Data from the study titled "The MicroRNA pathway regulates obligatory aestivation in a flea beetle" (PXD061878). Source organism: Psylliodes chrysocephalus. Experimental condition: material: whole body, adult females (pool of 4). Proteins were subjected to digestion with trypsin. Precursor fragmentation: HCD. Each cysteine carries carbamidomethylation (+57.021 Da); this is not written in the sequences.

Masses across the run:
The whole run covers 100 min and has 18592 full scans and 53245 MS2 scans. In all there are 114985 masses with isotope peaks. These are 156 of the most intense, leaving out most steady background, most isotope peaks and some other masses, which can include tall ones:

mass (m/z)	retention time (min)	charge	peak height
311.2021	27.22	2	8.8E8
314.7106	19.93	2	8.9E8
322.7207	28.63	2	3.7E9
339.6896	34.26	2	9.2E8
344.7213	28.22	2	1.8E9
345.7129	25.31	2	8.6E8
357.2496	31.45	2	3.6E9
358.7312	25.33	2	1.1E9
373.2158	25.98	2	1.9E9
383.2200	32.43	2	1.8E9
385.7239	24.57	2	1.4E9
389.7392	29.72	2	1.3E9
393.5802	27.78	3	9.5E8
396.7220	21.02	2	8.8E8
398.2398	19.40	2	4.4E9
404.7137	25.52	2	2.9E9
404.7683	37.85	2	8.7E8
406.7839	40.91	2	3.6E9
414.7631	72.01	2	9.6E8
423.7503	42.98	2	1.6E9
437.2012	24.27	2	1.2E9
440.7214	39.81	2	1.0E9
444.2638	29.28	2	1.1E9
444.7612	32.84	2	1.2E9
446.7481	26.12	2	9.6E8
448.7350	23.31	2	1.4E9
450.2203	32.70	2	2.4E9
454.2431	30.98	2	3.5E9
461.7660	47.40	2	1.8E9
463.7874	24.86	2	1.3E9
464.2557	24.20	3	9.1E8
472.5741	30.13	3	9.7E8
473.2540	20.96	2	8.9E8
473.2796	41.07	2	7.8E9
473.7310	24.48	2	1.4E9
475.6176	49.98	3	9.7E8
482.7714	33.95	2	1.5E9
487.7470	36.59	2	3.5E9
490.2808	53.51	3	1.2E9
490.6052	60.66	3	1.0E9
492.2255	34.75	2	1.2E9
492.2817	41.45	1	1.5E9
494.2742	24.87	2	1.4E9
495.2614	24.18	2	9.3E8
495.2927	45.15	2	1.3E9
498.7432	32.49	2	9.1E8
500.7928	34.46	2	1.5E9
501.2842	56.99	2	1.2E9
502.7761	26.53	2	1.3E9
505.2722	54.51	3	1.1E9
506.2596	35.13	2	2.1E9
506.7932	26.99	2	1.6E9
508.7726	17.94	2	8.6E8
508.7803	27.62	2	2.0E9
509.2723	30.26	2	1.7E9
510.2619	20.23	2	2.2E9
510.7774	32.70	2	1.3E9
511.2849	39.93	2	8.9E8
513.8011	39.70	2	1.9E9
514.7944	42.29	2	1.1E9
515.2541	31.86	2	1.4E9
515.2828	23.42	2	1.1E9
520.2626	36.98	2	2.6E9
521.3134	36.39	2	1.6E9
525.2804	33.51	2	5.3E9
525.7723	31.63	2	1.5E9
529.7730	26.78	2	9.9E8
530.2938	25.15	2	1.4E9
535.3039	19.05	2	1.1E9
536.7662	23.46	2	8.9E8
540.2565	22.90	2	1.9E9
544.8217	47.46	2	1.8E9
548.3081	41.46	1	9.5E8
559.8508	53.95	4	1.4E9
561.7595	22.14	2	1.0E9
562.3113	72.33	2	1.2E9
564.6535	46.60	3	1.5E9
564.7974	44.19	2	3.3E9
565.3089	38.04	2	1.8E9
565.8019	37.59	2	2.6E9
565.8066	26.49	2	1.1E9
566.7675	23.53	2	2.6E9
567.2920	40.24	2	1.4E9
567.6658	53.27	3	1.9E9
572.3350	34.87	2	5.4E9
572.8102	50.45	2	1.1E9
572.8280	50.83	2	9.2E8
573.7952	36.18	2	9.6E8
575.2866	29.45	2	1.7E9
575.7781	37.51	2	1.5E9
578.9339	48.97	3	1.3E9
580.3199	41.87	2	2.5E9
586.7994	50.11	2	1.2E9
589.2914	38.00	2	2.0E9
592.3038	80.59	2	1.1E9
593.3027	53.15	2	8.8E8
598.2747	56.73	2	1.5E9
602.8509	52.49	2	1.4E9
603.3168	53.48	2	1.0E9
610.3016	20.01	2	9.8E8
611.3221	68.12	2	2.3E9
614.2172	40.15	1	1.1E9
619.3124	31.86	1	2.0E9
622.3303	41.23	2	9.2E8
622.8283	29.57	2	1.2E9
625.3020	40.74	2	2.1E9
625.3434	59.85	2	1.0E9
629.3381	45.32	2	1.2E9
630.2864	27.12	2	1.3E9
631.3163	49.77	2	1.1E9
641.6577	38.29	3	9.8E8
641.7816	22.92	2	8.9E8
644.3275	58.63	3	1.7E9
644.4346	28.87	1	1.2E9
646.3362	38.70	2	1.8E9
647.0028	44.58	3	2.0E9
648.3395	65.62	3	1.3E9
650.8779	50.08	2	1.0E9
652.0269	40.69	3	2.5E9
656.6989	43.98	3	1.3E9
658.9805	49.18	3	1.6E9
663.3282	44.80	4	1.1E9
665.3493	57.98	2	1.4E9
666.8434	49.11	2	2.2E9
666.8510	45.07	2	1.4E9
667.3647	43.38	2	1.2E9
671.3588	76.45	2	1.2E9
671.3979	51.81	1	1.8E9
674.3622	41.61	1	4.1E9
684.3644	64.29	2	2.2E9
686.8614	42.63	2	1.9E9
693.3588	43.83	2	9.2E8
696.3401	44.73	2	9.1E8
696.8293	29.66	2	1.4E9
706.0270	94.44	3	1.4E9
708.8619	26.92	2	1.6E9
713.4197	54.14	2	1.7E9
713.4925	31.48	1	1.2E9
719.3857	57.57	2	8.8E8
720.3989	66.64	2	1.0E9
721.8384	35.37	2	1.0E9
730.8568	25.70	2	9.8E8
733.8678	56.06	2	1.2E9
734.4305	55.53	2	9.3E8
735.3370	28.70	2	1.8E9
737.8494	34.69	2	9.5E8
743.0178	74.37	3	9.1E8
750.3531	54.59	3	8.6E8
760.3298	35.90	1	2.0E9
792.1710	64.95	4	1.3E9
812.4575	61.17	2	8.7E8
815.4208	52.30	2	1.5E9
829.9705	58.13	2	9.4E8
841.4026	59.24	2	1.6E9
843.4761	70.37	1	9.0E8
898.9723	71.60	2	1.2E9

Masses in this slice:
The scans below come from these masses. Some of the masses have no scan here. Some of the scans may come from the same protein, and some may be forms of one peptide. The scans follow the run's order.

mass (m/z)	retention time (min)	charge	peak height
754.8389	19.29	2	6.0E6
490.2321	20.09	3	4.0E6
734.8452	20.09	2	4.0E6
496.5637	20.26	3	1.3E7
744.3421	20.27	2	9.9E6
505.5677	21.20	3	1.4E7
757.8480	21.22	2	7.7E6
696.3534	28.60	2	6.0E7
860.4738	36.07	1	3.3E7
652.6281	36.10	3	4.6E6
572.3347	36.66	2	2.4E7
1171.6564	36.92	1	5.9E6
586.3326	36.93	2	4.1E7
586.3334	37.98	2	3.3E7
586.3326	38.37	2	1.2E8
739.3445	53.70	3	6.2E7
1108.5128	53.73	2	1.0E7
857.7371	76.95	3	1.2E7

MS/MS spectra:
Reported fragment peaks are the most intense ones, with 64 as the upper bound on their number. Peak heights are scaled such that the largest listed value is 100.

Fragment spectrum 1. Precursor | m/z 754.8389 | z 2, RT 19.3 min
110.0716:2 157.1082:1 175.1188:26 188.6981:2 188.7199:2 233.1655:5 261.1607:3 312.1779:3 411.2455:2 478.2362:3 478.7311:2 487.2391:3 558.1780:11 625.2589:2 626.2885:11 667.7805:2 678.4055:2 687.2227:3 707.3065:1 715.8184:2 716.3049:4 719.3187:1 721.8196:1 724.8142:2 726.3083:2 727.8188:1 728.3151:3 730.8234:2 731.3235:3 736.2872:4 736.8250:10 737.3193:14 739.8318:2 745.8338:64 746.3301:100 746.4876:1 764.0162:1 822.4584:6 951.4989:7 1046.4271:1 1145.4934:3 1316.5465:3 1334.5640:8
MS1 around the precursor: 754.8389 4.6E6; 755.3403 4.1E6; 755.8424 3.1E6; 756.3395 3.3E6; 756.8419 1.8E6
What each peak is:
175.1188: y1
312.1779: y2
411.2455: y3
678.4055: y6
822.4584: y8
951.4989: y9
626.2885: y11(2+)
558.1780: b4
687.2227: b5
1334.5640: b12
667.7805: b12(2+)
157.1082: y1-H2O
1316.5465: b12-H2O
745.8338: p-H2O(2+)
746.3301: p-NH3(2+)
110.0716: imm(H)
Sequence: QEYDESGPGIVHR + a sodium ion in place of a proton (+21.982 Da) (site open)
How sure: 90%
Other candidates: none close
From: Actin (PSYICH_LOCUS1990, A0A9P0G364)

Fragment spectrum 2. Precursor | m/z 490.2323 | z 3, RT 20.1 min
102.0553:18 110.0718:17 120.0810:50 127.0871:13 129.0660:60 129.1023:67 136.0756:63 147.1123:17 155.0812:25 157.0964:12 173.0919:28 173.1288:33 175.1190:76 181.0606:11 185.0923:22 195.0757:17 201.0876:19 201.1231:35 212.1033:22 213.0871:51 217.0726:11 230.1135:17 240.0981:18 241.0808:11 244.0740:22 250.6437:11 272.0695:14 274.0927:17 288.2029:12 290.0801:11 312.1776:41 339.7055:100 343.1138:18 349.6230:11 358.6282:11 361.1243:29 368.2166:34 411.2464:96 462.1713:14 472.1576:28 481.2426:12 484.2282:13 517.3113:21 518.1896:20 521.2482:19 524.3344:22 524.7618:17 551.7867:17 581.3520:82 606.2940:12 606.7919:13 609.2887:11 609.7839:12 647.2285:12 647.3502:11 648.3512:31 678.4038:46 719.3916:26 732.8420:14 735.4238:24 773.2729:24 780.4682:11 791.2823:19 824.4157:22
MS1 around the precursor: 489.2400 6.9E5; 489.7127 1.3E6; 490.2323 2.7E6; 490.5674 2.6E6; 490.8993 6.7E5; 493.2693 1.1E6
Against scan 1, this peptide measures about 39.99 Da lighter. The peaks in common include that scan's y1, y2, y3 and y6. Shifted by that mass, divided by the ion's charge: that scan's b4 to 518.1896, b5 to 647.2285, y11(2+) to 606.2940.
What each peak is:
175.1190: y1
312.1776: y2
411.2464: y3
524.3344: y4
581.3520: y5
678.4038: y6
339.7055: y6(2+)
735.4238: y7
368.2166: y7(2+)
524.7618: y10(2+)
606.2940: y11(2+)
518.1896: b4
647.2285: b5
791.2823: b7
240.0981: b2-H2O
241.0808: b2-NH3
773.2729: b7-H2O
230.1135: a2
484.2282: p-H2O(3+)
127.0871: internal-GP-CO
155.0812: internal-GP
212.1033: internal-GPG
102.0553: imm(E)
110.0718: imm(H)
136.0756: imm(Y)
606.7919: y11(2+) 13C
Sequence: QEYD(-18.01)ESGPGIVHR
How sure: 65%
Other candidates: QEYDE(-18.01)SGPGIVHR 20%
These differ only in where the modification sits.
From: Actin (PSYICH_LOCUS1990, A0A9P0G364)

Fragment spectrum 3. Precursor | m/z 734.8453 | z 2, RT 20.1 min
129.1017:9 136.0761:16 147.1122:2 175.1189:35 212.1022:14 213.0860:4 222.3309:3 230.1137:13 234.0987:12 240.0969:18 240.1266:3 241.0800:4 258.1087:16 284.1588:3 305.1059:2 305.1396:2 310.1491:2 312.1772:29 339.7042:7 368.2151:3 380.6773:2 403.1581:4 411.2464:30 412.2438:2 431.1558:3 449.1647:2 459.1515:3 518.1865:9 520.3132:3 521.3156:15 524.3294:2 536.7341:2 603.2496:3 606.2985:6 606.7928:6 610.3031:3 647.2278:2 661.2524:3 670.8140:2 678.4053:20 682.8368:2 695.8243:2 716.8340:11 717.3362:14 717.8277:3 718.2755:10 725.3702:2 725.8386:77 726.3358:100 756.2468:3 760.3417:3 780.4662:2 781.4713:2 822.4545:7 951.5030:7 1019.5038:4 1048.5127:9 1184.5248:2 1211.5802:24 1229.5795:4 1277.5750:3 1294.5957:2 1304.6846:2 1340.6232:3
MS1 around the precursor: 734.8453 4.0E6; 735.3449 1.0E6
Relative to scan 1, the neutral mass is about 39.99 Da lighter. Recurring here: scan 1's y1, y2, y3, y6, y8 and y9. Shifted by that mass, divided by the ion's charge: scan 1's b4 to 518.1865, b5 to 647.2278, y11(2+) to 606.2985.
What each peak is:
175.1189: y1
312.1772: y2
411.2464: y3
524.3294: y4
678.4053: y6
339.7042: y6(2+)
368.2151: y7(2+)
822.4545: y8
951.5030: y9
1048.5127: y10
1211.5802: y11
606.2985: y11(2+)
1340.6232: y12
670.8140: y12(2+)
258.1087: b2
518.1865: b4
647.2278: b5
240.0969: b2-H2O
241.0800: b2-NH3
403.1581: b3-H2O
230.1137: a2
725.8386: p-H2O(2+)
726.3358: p-NH3(2+)
212.1022: internal-GPG
136.0761: imm(Y)
Sequence: QEYD(-18.01)ESGPGIVHR
How sure: 90%
Other candidates: none close
From: Actin (PSYICH_LOCUS1990, A0A9P0G364)

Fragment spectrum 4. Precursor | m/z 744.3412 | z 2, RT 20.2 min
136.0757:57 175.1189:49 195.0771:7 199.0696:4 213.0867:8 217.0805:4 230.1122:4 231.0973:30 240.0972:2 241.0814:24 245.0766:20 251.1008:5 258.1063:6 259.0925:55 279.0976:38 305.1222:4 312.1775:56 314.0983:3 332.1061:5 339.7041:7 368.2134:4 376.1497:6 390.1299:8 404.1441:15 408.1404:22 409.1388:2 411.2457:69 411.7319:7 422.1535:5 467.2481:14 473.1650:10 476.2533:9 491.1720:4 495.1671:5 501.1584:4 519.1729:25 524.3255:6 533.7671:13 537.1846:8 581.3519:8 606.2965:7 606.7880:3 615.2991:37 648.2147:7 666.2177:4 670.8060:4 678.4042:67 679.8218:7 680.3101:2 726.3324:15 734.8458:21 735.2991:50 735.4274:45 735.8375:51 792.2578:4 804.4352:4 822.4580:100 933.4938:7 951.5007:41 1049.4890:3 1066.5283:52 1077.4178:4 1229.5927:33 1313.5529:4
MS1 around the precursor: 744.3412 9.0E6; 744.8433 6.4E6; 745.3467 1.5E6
Against scan 3, this peptide measures about 18.99 Da heavier. Recurring here: that scan's y2, y3, y4, y6, y6(2+), y7(2+), y8 and y9. Moved by the same mass: scan 3's b4 to 537.1846.
What each peak is:
175.1189: y1
312.1775: y2
411.2457: y3
524.3255: y4
581.3519: y5
678.4042: y6
339.7041: y6(2+)
735.4274: y7
368.2134: y7(2+)
822.4580: y8
411.7319: y8(2+)
951.5007: y9
476.2533: y9(2+)
1066.5283: y10
533.7671: y10(2+)
1229.5927: y11
615.2991: y11(2+)
679.8218: y12(2+)
259.0925: b2
422.1535: b3
537.1846: b4
1313.5529: b12
933.4938: y9-H2O
467.2481: y9-H2O(2+)
606.2965: y11-H2O(2+)
606.7880: y11-NH3(2+)
241.0814: b2-H2O
404.1441: b3-H2O
519.1729: b4-H2O
648.2147: b5-H2O
231.0973: a2
199.0696: internal-ES-H2O
217.0805: internal-ES
245.0766: internal-DE
251.1008: internal-YD-CO
279.0976: internal-YD
314.0983: internal-DES-H2O
332.1061: internal-DES
390.1299: internal-EYD-H2O
408.1404: internal-EYD
136.0757: imm(Y)
Sequence: Q(+0.98)EYDESGPGIVHR
How sure: 99%
Other candidates: none close
From: Actin (PSYICH_LOCUS1990, A0A9P0G364)

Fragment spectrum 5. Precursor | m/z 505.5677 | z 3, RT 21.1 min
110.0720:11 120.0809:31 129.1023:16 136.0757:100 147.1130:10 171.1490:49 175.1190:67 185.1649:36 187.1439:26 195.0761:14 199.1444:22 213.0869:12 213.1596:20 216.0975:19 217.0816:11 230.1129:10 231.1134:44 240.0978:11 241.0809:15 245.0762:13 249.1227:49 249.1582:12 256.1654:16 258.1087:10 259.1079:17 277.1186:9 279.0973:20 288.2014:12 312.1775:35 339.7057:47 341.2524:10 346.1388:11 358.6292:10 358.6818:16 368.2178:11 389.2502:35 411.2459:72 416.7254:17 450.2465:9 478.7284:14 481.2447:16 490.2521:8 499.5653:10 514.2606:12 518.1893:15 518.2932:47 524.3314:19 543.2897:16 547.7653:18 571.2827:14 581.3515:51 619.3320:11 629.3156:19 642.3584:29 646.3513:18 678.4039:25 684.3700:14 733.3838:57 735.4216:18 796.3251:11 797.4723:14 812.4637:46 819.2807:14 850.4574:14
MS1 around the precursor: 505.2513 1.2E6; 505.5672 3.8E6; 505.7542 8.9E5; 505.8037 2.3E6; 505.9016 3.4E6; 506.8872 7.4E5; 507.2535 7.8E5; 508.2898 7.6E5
Relative to scan 1, the neutral mass is about 6.02 Da heavier. The peaks in common include scan 1's y1, y2, y3 and y6.
What each peak is:
175.1190: y1
312.1775: y2
411.2459: y3
524.3314: y4
581.3515: y5
678.4039: y6
339.7057: y6(2+)
735.4216: y7
368.2178: y7(2+)
850.4574: y8
490.2521: y9(2+)
547.7653: y10(2+)
258.1087: b2
416.7254: y8-H2O(2+)
481.2447: y9-H2O(2+)
240.0978: b2-H2O
241.0809: b2-NH3
518.1893: b4-H2O
819.2807: b7-H2O
230.1129: a2
499.5653: p-H2O(3+)
185.1649: internal-IV-CO
213.1596: internal-IV
217.0816: internal-DE-CO
245.0762: internal-DE
279.0973: internal-YD
110.0720: imm(H)
136.0757: imm(Y)
Sequence: QEYDES(+27.99)GPGIVHR
How sure: 90%
Other candidates: none close
From: Actin (PSYICH_LOCUS1990, A0A9P0G364)

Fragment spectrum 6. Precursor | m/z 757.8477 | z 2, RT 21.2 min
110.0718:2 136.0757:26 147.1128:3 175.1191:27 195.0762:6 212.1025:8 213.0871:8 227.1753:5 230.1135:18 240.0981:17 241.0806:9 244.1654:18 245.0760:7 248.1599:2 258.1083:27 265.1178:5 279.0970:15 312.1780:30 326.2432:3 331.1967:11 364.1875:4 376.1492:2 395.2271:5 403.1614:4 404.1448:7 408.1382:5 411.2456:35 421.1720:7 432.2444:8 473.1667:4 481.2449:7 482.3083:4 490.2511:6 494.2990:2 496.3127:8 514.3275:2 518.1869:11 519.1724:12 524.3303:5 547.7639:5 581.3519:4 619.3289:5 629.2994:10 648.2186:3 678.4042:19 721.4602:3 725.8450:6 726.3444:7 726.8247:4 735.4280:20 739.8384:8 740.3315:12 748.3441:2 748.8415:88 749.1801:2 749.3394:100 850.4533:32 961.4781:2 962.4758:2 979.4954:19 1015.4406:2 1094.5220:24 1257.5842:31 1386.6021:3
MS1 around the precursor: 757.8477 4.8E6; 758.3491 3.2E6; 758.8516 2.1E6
The same neutral mass as scan 5, in a different charge state and at about the same time. Shared peaks include that scan's y3, y4, y5, y6, y7, y8, y9(2+) and y10(2+).
What each peak is:
175.1191: y1
312.1780: y2
411.2456: y3
524.3303: y4
581.3519: y5
678.4042: y6
735.4280: y7
850.4533: y8
979.4954: y9
490.2511: y9(2+)
1094.5220: y10
547.7639: y10(2+)
1257.5842: y11
629.2994: y11(2+)
258.1083: b2
421.1720: b3
331.1967: y6-NH3(2+)
961.4781: y9-H2O
962.4758: y9-NH3
481.2449: y9-H2O(2+)
240.0981: b2-H2O
241.0806: b2-NH3
403.1614: b3-H2O
404.1448: b3-NH3
518.1869: b4-H2O
519.1724: b4-NH3
648.2186: b5-NH3
230.1135: a2
748.8415: p-H2O(2+)
749.3394: p-NH3(2+)
212.1025: internal-GPG
245.0760: internal-DE
279.0970: internal-YD
408.1382: internal-EYD
110.0718: imm(H)
136.0757: imm(Y)
Sequence: QEYDES(+27.99)GPGIVHR
How sure: 90%
Other candidates: none close
From: Actin (PSYICH_LOCUS1990, A0A9P0G364)

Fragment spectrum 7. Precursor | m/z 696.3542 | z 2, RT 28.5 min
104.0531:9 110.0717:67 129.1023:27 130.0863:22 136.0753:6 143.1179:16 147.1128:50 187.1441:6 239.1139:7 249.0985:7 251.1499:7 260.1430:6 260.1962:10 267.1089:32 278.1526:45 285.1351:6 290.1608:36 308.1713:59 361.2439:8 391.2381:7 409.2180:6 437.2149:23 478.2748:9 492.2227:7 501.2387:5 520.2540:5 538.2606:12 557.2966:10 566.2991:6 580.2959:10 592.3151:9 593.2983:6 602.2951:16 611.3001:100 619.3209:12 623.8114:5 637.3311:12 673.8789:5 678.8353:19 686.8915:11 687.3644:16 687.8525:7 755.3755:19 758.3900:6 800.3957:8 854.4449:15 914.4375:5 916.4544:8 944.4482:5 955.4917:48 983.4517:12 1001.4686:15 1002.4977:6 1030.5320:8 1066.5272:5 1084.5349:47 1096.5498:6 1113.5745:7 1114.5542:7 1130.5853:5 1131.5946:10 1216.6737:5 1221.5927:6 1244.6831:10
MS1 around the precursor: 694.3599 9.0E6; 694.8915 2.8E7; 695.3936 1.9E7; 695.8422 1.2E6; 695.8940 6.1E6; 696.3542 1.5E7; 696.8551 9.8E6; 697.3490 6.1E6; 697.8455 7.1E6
What each peak is:
147.1128: y1
278.1526: y2
391.2381: y3
478.2748: y4
592.3151: y5
755.3755: y6
854.4449: y7
955.4917: y8
1084.5349: y9
1221.5927: y10
611.3001: y10(2+)
308.1713: b3
437.2149: b4
538.2606: b5
637.3311: b6
800.3957: b7
914.4375: b8
1001.4686: b9
501.2387: b9(2+)
1114.5542: b10
129.1023: y1-H2O
130.0863: y1-NH3
260.1430: y2-H2O
1066.5272: y9-H2O
602.2951: y10-H2O(2+)
290.1608: b3-H2O
520.2540: b5-H2O
619.3209: b6-H2O
983.4517: b9-H2O
1096.5498: b10-H2O
143.1179: a2
409.2180: a4
239.1139: internal-HE-CO
249.0985: internal-HE-H2O
251.1499: internal-IH
267.1089: internal-HE
104.0531: imm(M)
110.0717: imm(H)
136.0753: imm(Y)
Sequence: GIHETVYNSIMK
How sure: 99%
Other candidates: none close
From: Actin (PSYICH_LOCUS1990, A0A9P0G364)

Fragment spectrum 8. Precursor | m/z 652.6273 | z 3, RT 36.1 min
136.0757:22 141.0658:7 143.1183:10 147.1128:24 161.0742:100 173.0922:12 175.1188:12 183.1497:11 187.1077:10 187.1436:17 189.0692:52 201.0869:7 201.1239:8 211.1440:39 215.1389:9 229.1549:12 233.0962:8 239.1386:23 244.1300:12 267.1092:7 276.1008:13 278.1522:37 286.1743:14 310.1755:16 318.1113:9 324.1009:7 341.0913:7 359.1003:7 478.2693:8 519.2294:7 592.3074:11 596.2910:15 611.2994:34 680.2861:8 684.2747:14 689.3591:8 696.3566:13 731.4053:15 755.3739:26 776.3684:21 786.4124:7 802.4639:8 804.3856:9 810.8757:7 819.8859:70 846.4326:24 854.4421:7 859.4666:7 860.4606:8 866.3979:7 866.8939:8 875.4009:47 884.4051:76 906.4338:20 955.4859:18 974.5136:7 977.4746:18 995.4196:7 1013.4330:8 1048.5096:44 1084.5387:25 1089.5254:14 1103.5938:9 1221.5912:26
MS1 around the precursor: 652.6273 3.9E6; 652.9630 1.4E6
Compared with scan 7, the neutral mass is about 564.17 Da heavier. Recurring here: scan 7's y4, y5, y6, y7, y8, y9, y10 and y10(2+).
What each peak is:
147.1128: y1
278.1522: y2
478.2693: y4
592.3074: y5
755.3739: y6
854.4421: y7
955.4859: y8
1084.5387: y9
1221.5912: y10
611.2994: y10(2+)
696.3566: y12(2+)
776.3684: y13(2+)
819.8859: y14(2+)
884.4051: y15(2+)
189.0692: b2
318.1113: b3
810.8757: y14-H2O(2+)
875.4009: y15-H2O(2+)
161.0742: a2
201.1239: internal-TV
267.1092: internal-HE
136.0757: imm(Y)
Sequence: GMESCGIHETVYNSIMK
How sure: 99%
Other candidates: none close
From: Actin (PSYICH_LOCUS1990, A0A9P0G364)

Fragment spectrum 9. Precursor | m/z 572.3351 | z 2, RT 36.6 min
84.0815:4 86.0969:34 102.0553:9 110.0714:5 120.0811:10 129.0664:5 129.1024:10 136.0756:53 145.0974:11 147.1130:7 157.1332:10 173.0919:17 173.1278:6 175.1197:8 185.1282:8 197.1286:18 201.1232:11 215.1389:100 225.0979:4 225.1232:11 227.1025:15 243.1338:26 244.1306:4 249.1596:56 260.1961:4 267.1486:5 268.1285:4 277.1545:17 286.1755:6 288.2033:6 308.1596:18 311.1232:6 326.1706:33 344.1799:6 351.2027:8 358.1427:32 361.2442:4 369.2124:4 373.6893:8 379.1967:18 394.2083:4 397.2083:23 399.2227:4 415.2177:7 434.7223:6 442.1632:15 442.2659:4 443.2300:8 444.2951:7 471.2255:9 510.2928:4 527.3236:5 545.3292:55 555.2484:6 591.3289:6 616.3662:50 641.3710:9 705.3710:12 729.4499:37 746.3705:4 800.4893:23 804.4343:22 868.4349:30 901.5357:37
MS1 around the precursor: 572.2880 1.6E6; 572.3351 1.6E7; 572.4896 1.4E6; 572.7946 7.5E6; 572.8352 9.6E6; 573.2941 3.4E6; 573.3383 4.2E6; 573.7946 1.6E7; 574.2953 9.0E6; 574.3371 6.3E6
What each peak is:
147.1130: y1
260.1961: y2
361.2442: y3
545.3292: y5
616.3662: y6
729.4499: y7
800.4893: y8
901.5357: y9
243.1338: b2
344.1799: b3
415.2177: b4
129.1024: y1-H2O
527.3236: y5-H2O
442.2659: y9-H2O(2+)
225.1232: b2-H2O
326.1706: b3-H2O
397.2083: b4-H2O
510.2928: b5-H2O
102.0553: a1
215.1389: a2
145.0974: internal-TA-CO
157.1332: internal-AL-CO
173.0919: internal-TA
185.1282: internal-AL
286.1755: internal-ITA
369.2124: internal-LAPS
399.2227: internal-PSTI
84.0815: imm(K-NH3)
86.0969: imm(L/I)
Sequence: EITALAPSTIK
How sure: 99%
Other candidates: none close
From: Actin (PSYICH_LOCUS1990, A0A9P0G364)

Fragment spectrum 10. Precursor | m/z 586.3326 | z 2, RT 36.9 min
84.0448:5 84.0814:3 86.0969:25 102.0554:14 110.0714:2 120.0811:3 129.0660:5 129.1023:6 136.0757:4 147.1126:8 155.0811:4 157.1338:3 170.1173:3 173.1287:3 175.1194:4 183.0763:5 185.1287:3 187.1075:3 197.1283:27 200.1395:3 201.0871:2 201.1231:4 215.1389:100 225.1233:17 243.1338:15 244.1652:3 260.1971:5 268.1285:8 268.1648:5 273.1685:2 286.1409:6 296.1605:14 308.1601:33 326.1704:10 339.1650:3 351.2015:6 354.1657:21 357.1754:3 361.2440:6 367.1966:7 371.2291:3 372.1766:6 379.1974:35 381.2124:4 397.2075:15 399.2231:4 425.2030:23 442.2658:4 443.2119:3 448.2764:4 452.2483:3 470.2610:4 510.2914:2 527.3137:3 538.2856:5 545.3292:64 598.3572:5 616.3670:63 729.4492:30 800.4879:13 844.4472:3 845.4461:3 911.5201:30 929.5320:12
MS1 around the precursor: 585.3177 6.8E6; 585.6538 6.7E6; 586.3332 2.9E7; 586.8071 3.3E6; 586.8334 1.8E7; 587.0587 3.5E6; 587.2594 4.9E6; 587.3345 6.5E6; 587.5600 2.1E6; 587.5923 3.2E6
Compared with scan 9, this peptide measures about 27.99 Da heavier. Shared peaks include that scan's b2, y1, y2, y3, y5, y6, y7 and y8. Shifted by that mass: scan 9's b3 to 372.1766, b4 to 443.2119, y9 to 929.5320.
What each peak is:
147.1126: y1
260.1971: y2
361.2440: y3
448.2764: y4
545.3292: y5
273.1685: y5(2+)
616.3670: y6
729.4492: y7
800.4879: y8
929.5320: y9
243.1338: b2
372.1766: b3
443.2119: b4
129.1023: y1-H2O
527.3137: y5-H2O
598.3572: y6-H2O
911.5201: y9-H2O
225.1233: b2-H2O
354.1657: b3-H2O
425.2030: b4-H2O
538.2856: b5-H2O
102.0554: a1
215.1389: a2
157.1338: internal-AL-CO
183.0763: internal-T(+27.99)A-H2O
185.1287: internal-AL
201.0871: internal-T(+27.99)A
268.1285: internal-PST-H2O
286.1409: internal-PST
357.1754: internal-APST
399.2231: internal-PSTI
84.0448: imm(E-H2O)
84.0814: imm(K-NH3)
86.0969: imm(L/I)
Sequence: EIT(+27.99)ALAPSTIK
How sure: 90%
Other candidates: none close
From: Actin (PSYICH_LOCUS1990, A0A9P0G364)

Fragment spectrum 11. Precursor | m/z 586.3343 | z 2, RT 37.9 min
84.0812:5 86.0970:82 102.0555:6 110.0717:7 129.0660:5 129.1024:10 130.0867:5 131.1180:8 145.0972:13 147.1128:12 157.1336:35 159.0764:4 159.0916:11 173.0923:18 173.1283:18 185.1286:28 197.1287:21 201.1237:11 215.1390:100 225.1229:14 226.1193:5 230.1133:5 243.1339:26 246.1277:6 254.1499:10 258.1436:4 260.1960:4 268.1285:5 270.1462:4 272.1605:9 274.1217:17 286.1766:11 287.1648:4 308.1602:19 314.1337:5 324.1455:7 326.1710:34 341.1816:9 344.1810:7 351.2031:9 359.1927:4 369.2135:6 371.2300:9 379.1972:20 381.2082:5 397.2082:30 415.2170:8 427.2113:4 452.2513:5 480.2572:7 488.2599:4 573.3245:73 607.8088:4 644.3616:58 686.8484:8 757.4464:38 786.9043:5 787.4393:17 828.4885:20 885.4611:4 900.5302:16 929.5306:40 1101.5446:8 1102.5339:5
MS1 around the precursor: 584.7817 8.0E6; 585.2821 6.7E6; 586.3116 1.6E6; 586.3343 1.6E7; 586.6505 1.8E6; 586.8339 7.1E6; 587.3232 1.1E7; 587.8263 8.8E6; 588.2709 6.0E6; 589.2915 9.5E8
The same precursor as scan 10. A modification may sit on another residue here, which would move the fragments between the two sites. Recurring here: that scan's b2, y1, y2 and y9.
What each peak is:
147.1128: y1
260.1960: y2
573.3245: y5
287.1648: y5(2+)
644.3616: y6
757.4464: y7
828.4885: y8
929.5306: y9
243.1339: b2
344.1810: b3
415.2170: b4
129.1024: y1-H2O
130.0867: y1-NH3
225.1229: b2-H2O
326.1710: b3-H2O
397.2082: b4-H2O
102.0555: a1
215.1390: a2
145.0972: internal-TA-CO
157.1336: internal-AL-CO
173.0923: internal-TA
185.1286: internal-AL
286.1766: internal-ITA
314.1337: internal-PS(+27.99)T
84.0812: imm(K-NH3)
86.0970: imm(L/I)
Sequence: EITALAPS(+27.99)TIK
How sure: 55%
Other candidates: EITALAPST(+27.99)IK 35%
These differ only in where the modification sits.
From: Actin (PSYICH_LOCUS1990, A0A9P0G364)

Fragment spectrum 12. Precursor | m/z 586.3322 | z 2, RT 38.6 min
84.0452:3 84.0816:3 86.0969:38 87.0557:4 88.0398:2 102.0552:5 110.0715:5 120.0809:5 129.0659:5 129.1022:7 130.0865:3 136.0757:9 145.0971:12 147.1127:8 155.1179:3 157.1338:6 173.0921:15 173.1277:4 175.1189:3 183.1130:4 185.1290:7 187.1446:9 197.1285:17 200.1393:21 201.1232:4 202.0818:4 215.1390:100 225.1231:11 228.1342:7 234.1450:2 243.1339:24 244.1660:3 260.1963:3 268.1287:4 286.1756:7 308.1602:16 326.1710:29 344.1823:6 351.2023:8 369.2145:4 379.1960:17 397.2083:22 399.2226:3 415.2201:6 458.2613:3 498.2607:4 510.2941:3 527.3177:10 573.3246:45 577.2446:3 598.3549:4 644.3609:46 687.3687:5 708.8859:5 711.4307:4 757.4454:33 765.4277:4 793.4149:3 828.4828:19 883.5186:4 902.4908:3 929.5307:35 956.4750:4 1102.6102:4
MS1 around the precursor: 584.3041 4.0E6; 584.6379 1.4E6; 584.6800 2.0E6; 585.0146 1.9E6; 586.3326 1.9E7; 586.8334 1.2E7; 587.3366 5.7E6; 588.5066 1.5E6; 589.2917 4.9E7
Same precursor as scan 10, but 2 min later. A modification may sit on another residue here, which would move the fragments between the two sites. Shared peaks include that scan's b2, y1, y2 and y9.
What each peak is:
147.1127: y1
260.1963: y2
573.3246: y5
644.3609: y6
757.4454: y7
828.4828: y8
929.5307: y9
243.1339: b2
344.1823: b3
415.2201: b4
129.1022: y1-H2O
130.0865: y1-NH3
458.2613: y4-H2O
225.1231: b2-H2O
326.1710: b3-H2O
397.2083: b4-H2O
510.2941: b5-H2O
793.4149: b8-H2O
102.0552: a1
215.1390: a2
145.0971: internal-TA-CO
157.1338: internal-AL-CO
173.0921: internal-TA
185.1290: internal-AL
286.1756: internal-ITA
84.0452: imm(E-H2O)
84.0816: imm(K-NH3)
86.0969: imm(L/I)
Sequence: EITALAPS(+27.99)TIK
How sure: 70%
Other candidates: EITALAPST(+27.99)IK 20%
These differ only in where the modification sits.
From: Actin (PSYICH_LOCUS1990, A0A9P0G364)

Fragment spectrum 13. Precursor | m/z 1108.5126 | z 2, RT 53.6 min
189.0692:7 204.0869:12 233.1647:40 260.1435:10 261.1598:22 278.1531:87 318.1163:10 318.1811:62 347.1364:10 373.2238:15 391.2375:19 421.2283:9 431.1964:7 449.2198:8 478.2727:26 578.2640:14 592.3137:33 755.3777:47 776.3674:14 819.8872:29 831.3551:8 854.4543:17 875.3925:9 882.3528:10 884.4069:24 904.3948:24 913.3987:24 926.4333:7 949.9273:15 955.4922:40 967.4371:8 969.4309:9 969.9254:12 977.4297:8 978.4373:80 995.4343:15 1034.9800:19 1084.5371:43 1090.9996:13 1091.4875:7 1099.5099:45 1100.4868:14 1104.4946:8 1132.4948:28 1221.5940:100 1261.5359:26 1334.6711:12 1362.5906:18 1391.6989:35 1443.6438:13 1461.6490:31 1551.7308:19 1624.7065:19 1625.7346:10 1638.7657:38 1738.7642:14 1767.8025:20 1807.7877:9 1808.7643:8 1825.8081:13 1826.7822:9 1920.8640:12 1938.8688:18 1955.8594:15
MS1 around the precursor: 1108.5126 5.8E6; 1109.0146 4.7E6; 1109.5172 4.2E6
Relative to scan 8, this peptide measures about 260.15 Da heavier. Recurring here: that scan's y6, y7, y8, y9, y10, y13(2+), y14(2+) and y15(2+). Shifted by that mass: scan 8's b2 to 449.2198 (b4 here), b3 to 578.2640 (b5 here).
What each peak is:
278.1531: y2
391.2375: y3
478.2727: y4
592.3137: y5
755.3777: y6
854.4543: y7
955.4922: y8
1084.5371: y9
1221.5940: y10
1334.6711: y11
1391.6989: y12
1551.7308: y13
776.3674: y13(2+)
1638.7657: y14
819.8872: y14(2+)
1767.8025: y15
884.4069: y15(2+)
949.9273: y16(2+)
1955.8594: y17
978.4373: y17(2+)
1034.9800: y18(2+)
261.1598: b2
318.1811: b3
449.2198: b4
578.2640: b5
882.3528: b8
995.4343: b9
1132.4948: b10
1261.5359: b11
1362.5906: b12
1461.6490: b13
1624.7065: b14
1738.7642: b15
1825.8081: b16
913.3987: b16(2+)
1938.8688: b17
260.1435: y2-H2O
875.3925: y15-H2O(2+)
969.4309: y17-H2O(2+)
977.4297: b9-H2O
1443.6438: b13-H2O
1807.7877: b16-H2O
1808.7643: b16-NH3
904.3948: b16-H2O(2+)
1920.8640: b17-H2O
233.1647: a2
421.2283: a4
967.4371: a9
1104.4946: a10
1099.5099: p-H2O(2+)
189.0692: internal-GM
431.1964: internal-LGME
969.9254: y17-H2O(2+) 13C
Sequence: FLGMESCGIHETVYNSIMK
How sure: 99%
Other candidates: none close
From: Actin (PSYICH_LOCUS1990, A0A9P0G364)

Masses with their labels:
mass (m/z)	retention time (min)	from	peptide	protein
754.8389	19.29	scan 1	QEYDESGPGIVHR, carrying a sodium ion in place of a proton (+21.982 Da) at an undetermined site	Actin (A0A9P0G364)
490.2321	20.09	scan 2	QEYD(-18.01)ESGPGIVHR (site uncertain)	Actin (A0A9P0G364)
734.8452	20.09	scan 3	QEYD(-18.01)ESGPGIVHR	Actin (A0A9P0G364)
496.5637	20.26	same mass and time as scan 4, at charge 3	Q(+0.98)EYDESGPGIVHR	Actin (A0A9P0G364)
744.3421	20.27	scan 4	Q(+0.98)EYDESGPGIVHR	Actin (A0A9P0G364)
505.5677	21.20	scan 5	QEYDES(+27.99)GPGIVHR	Actin (A0A9P0G364)
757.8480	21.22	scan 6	QEYDES(+27.99)GPGIVHR	Actin (A0A9P0G364)
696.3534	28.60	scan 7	GIHETVYNSIMK	Actin (A0A9P0G364)
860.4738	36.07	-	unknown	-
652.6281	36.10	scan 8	GMESCGIHETVYNSIMK	Actin (A0A9P0G364)
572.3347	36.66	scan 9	EITALAPSTIK	Actin (A0A9P0G364)
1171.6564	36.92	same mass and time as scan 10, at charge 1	EIT(+27.99)ALAPSTIK	Actin (A0A9P0G364)
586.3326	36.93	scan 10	EIT(+27.99)ALAPSTIK	Actin (A0A9P0G364)
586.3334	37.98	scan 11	EITALAPS(+27.99)TIK (site uncertain)	Actin (A0A9P0G364)
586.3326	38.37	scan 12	EITALAPS(+27.99)TIK (site uncertain)	Actin (A0A9P0G364)
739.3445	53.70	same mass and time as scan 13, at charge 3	FLGMESCGIHETVYNSIMK	Actin (A0A9P0G364)
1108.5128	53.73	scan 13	FLGMESCGIHETVYNSIMK	Actin (A0A9P0G364)
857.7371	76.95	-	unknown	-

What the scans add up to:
- Scans 1, 2, 3, 4, 5, 6, 7, 8, 9, 10, 11, 12 and 13: 5 peptides of Actin (PSYICH_LOCUS1990, A0A9P0G364). These scans cover residues 267-285, 317-327 and 361-373 of its 376 residues.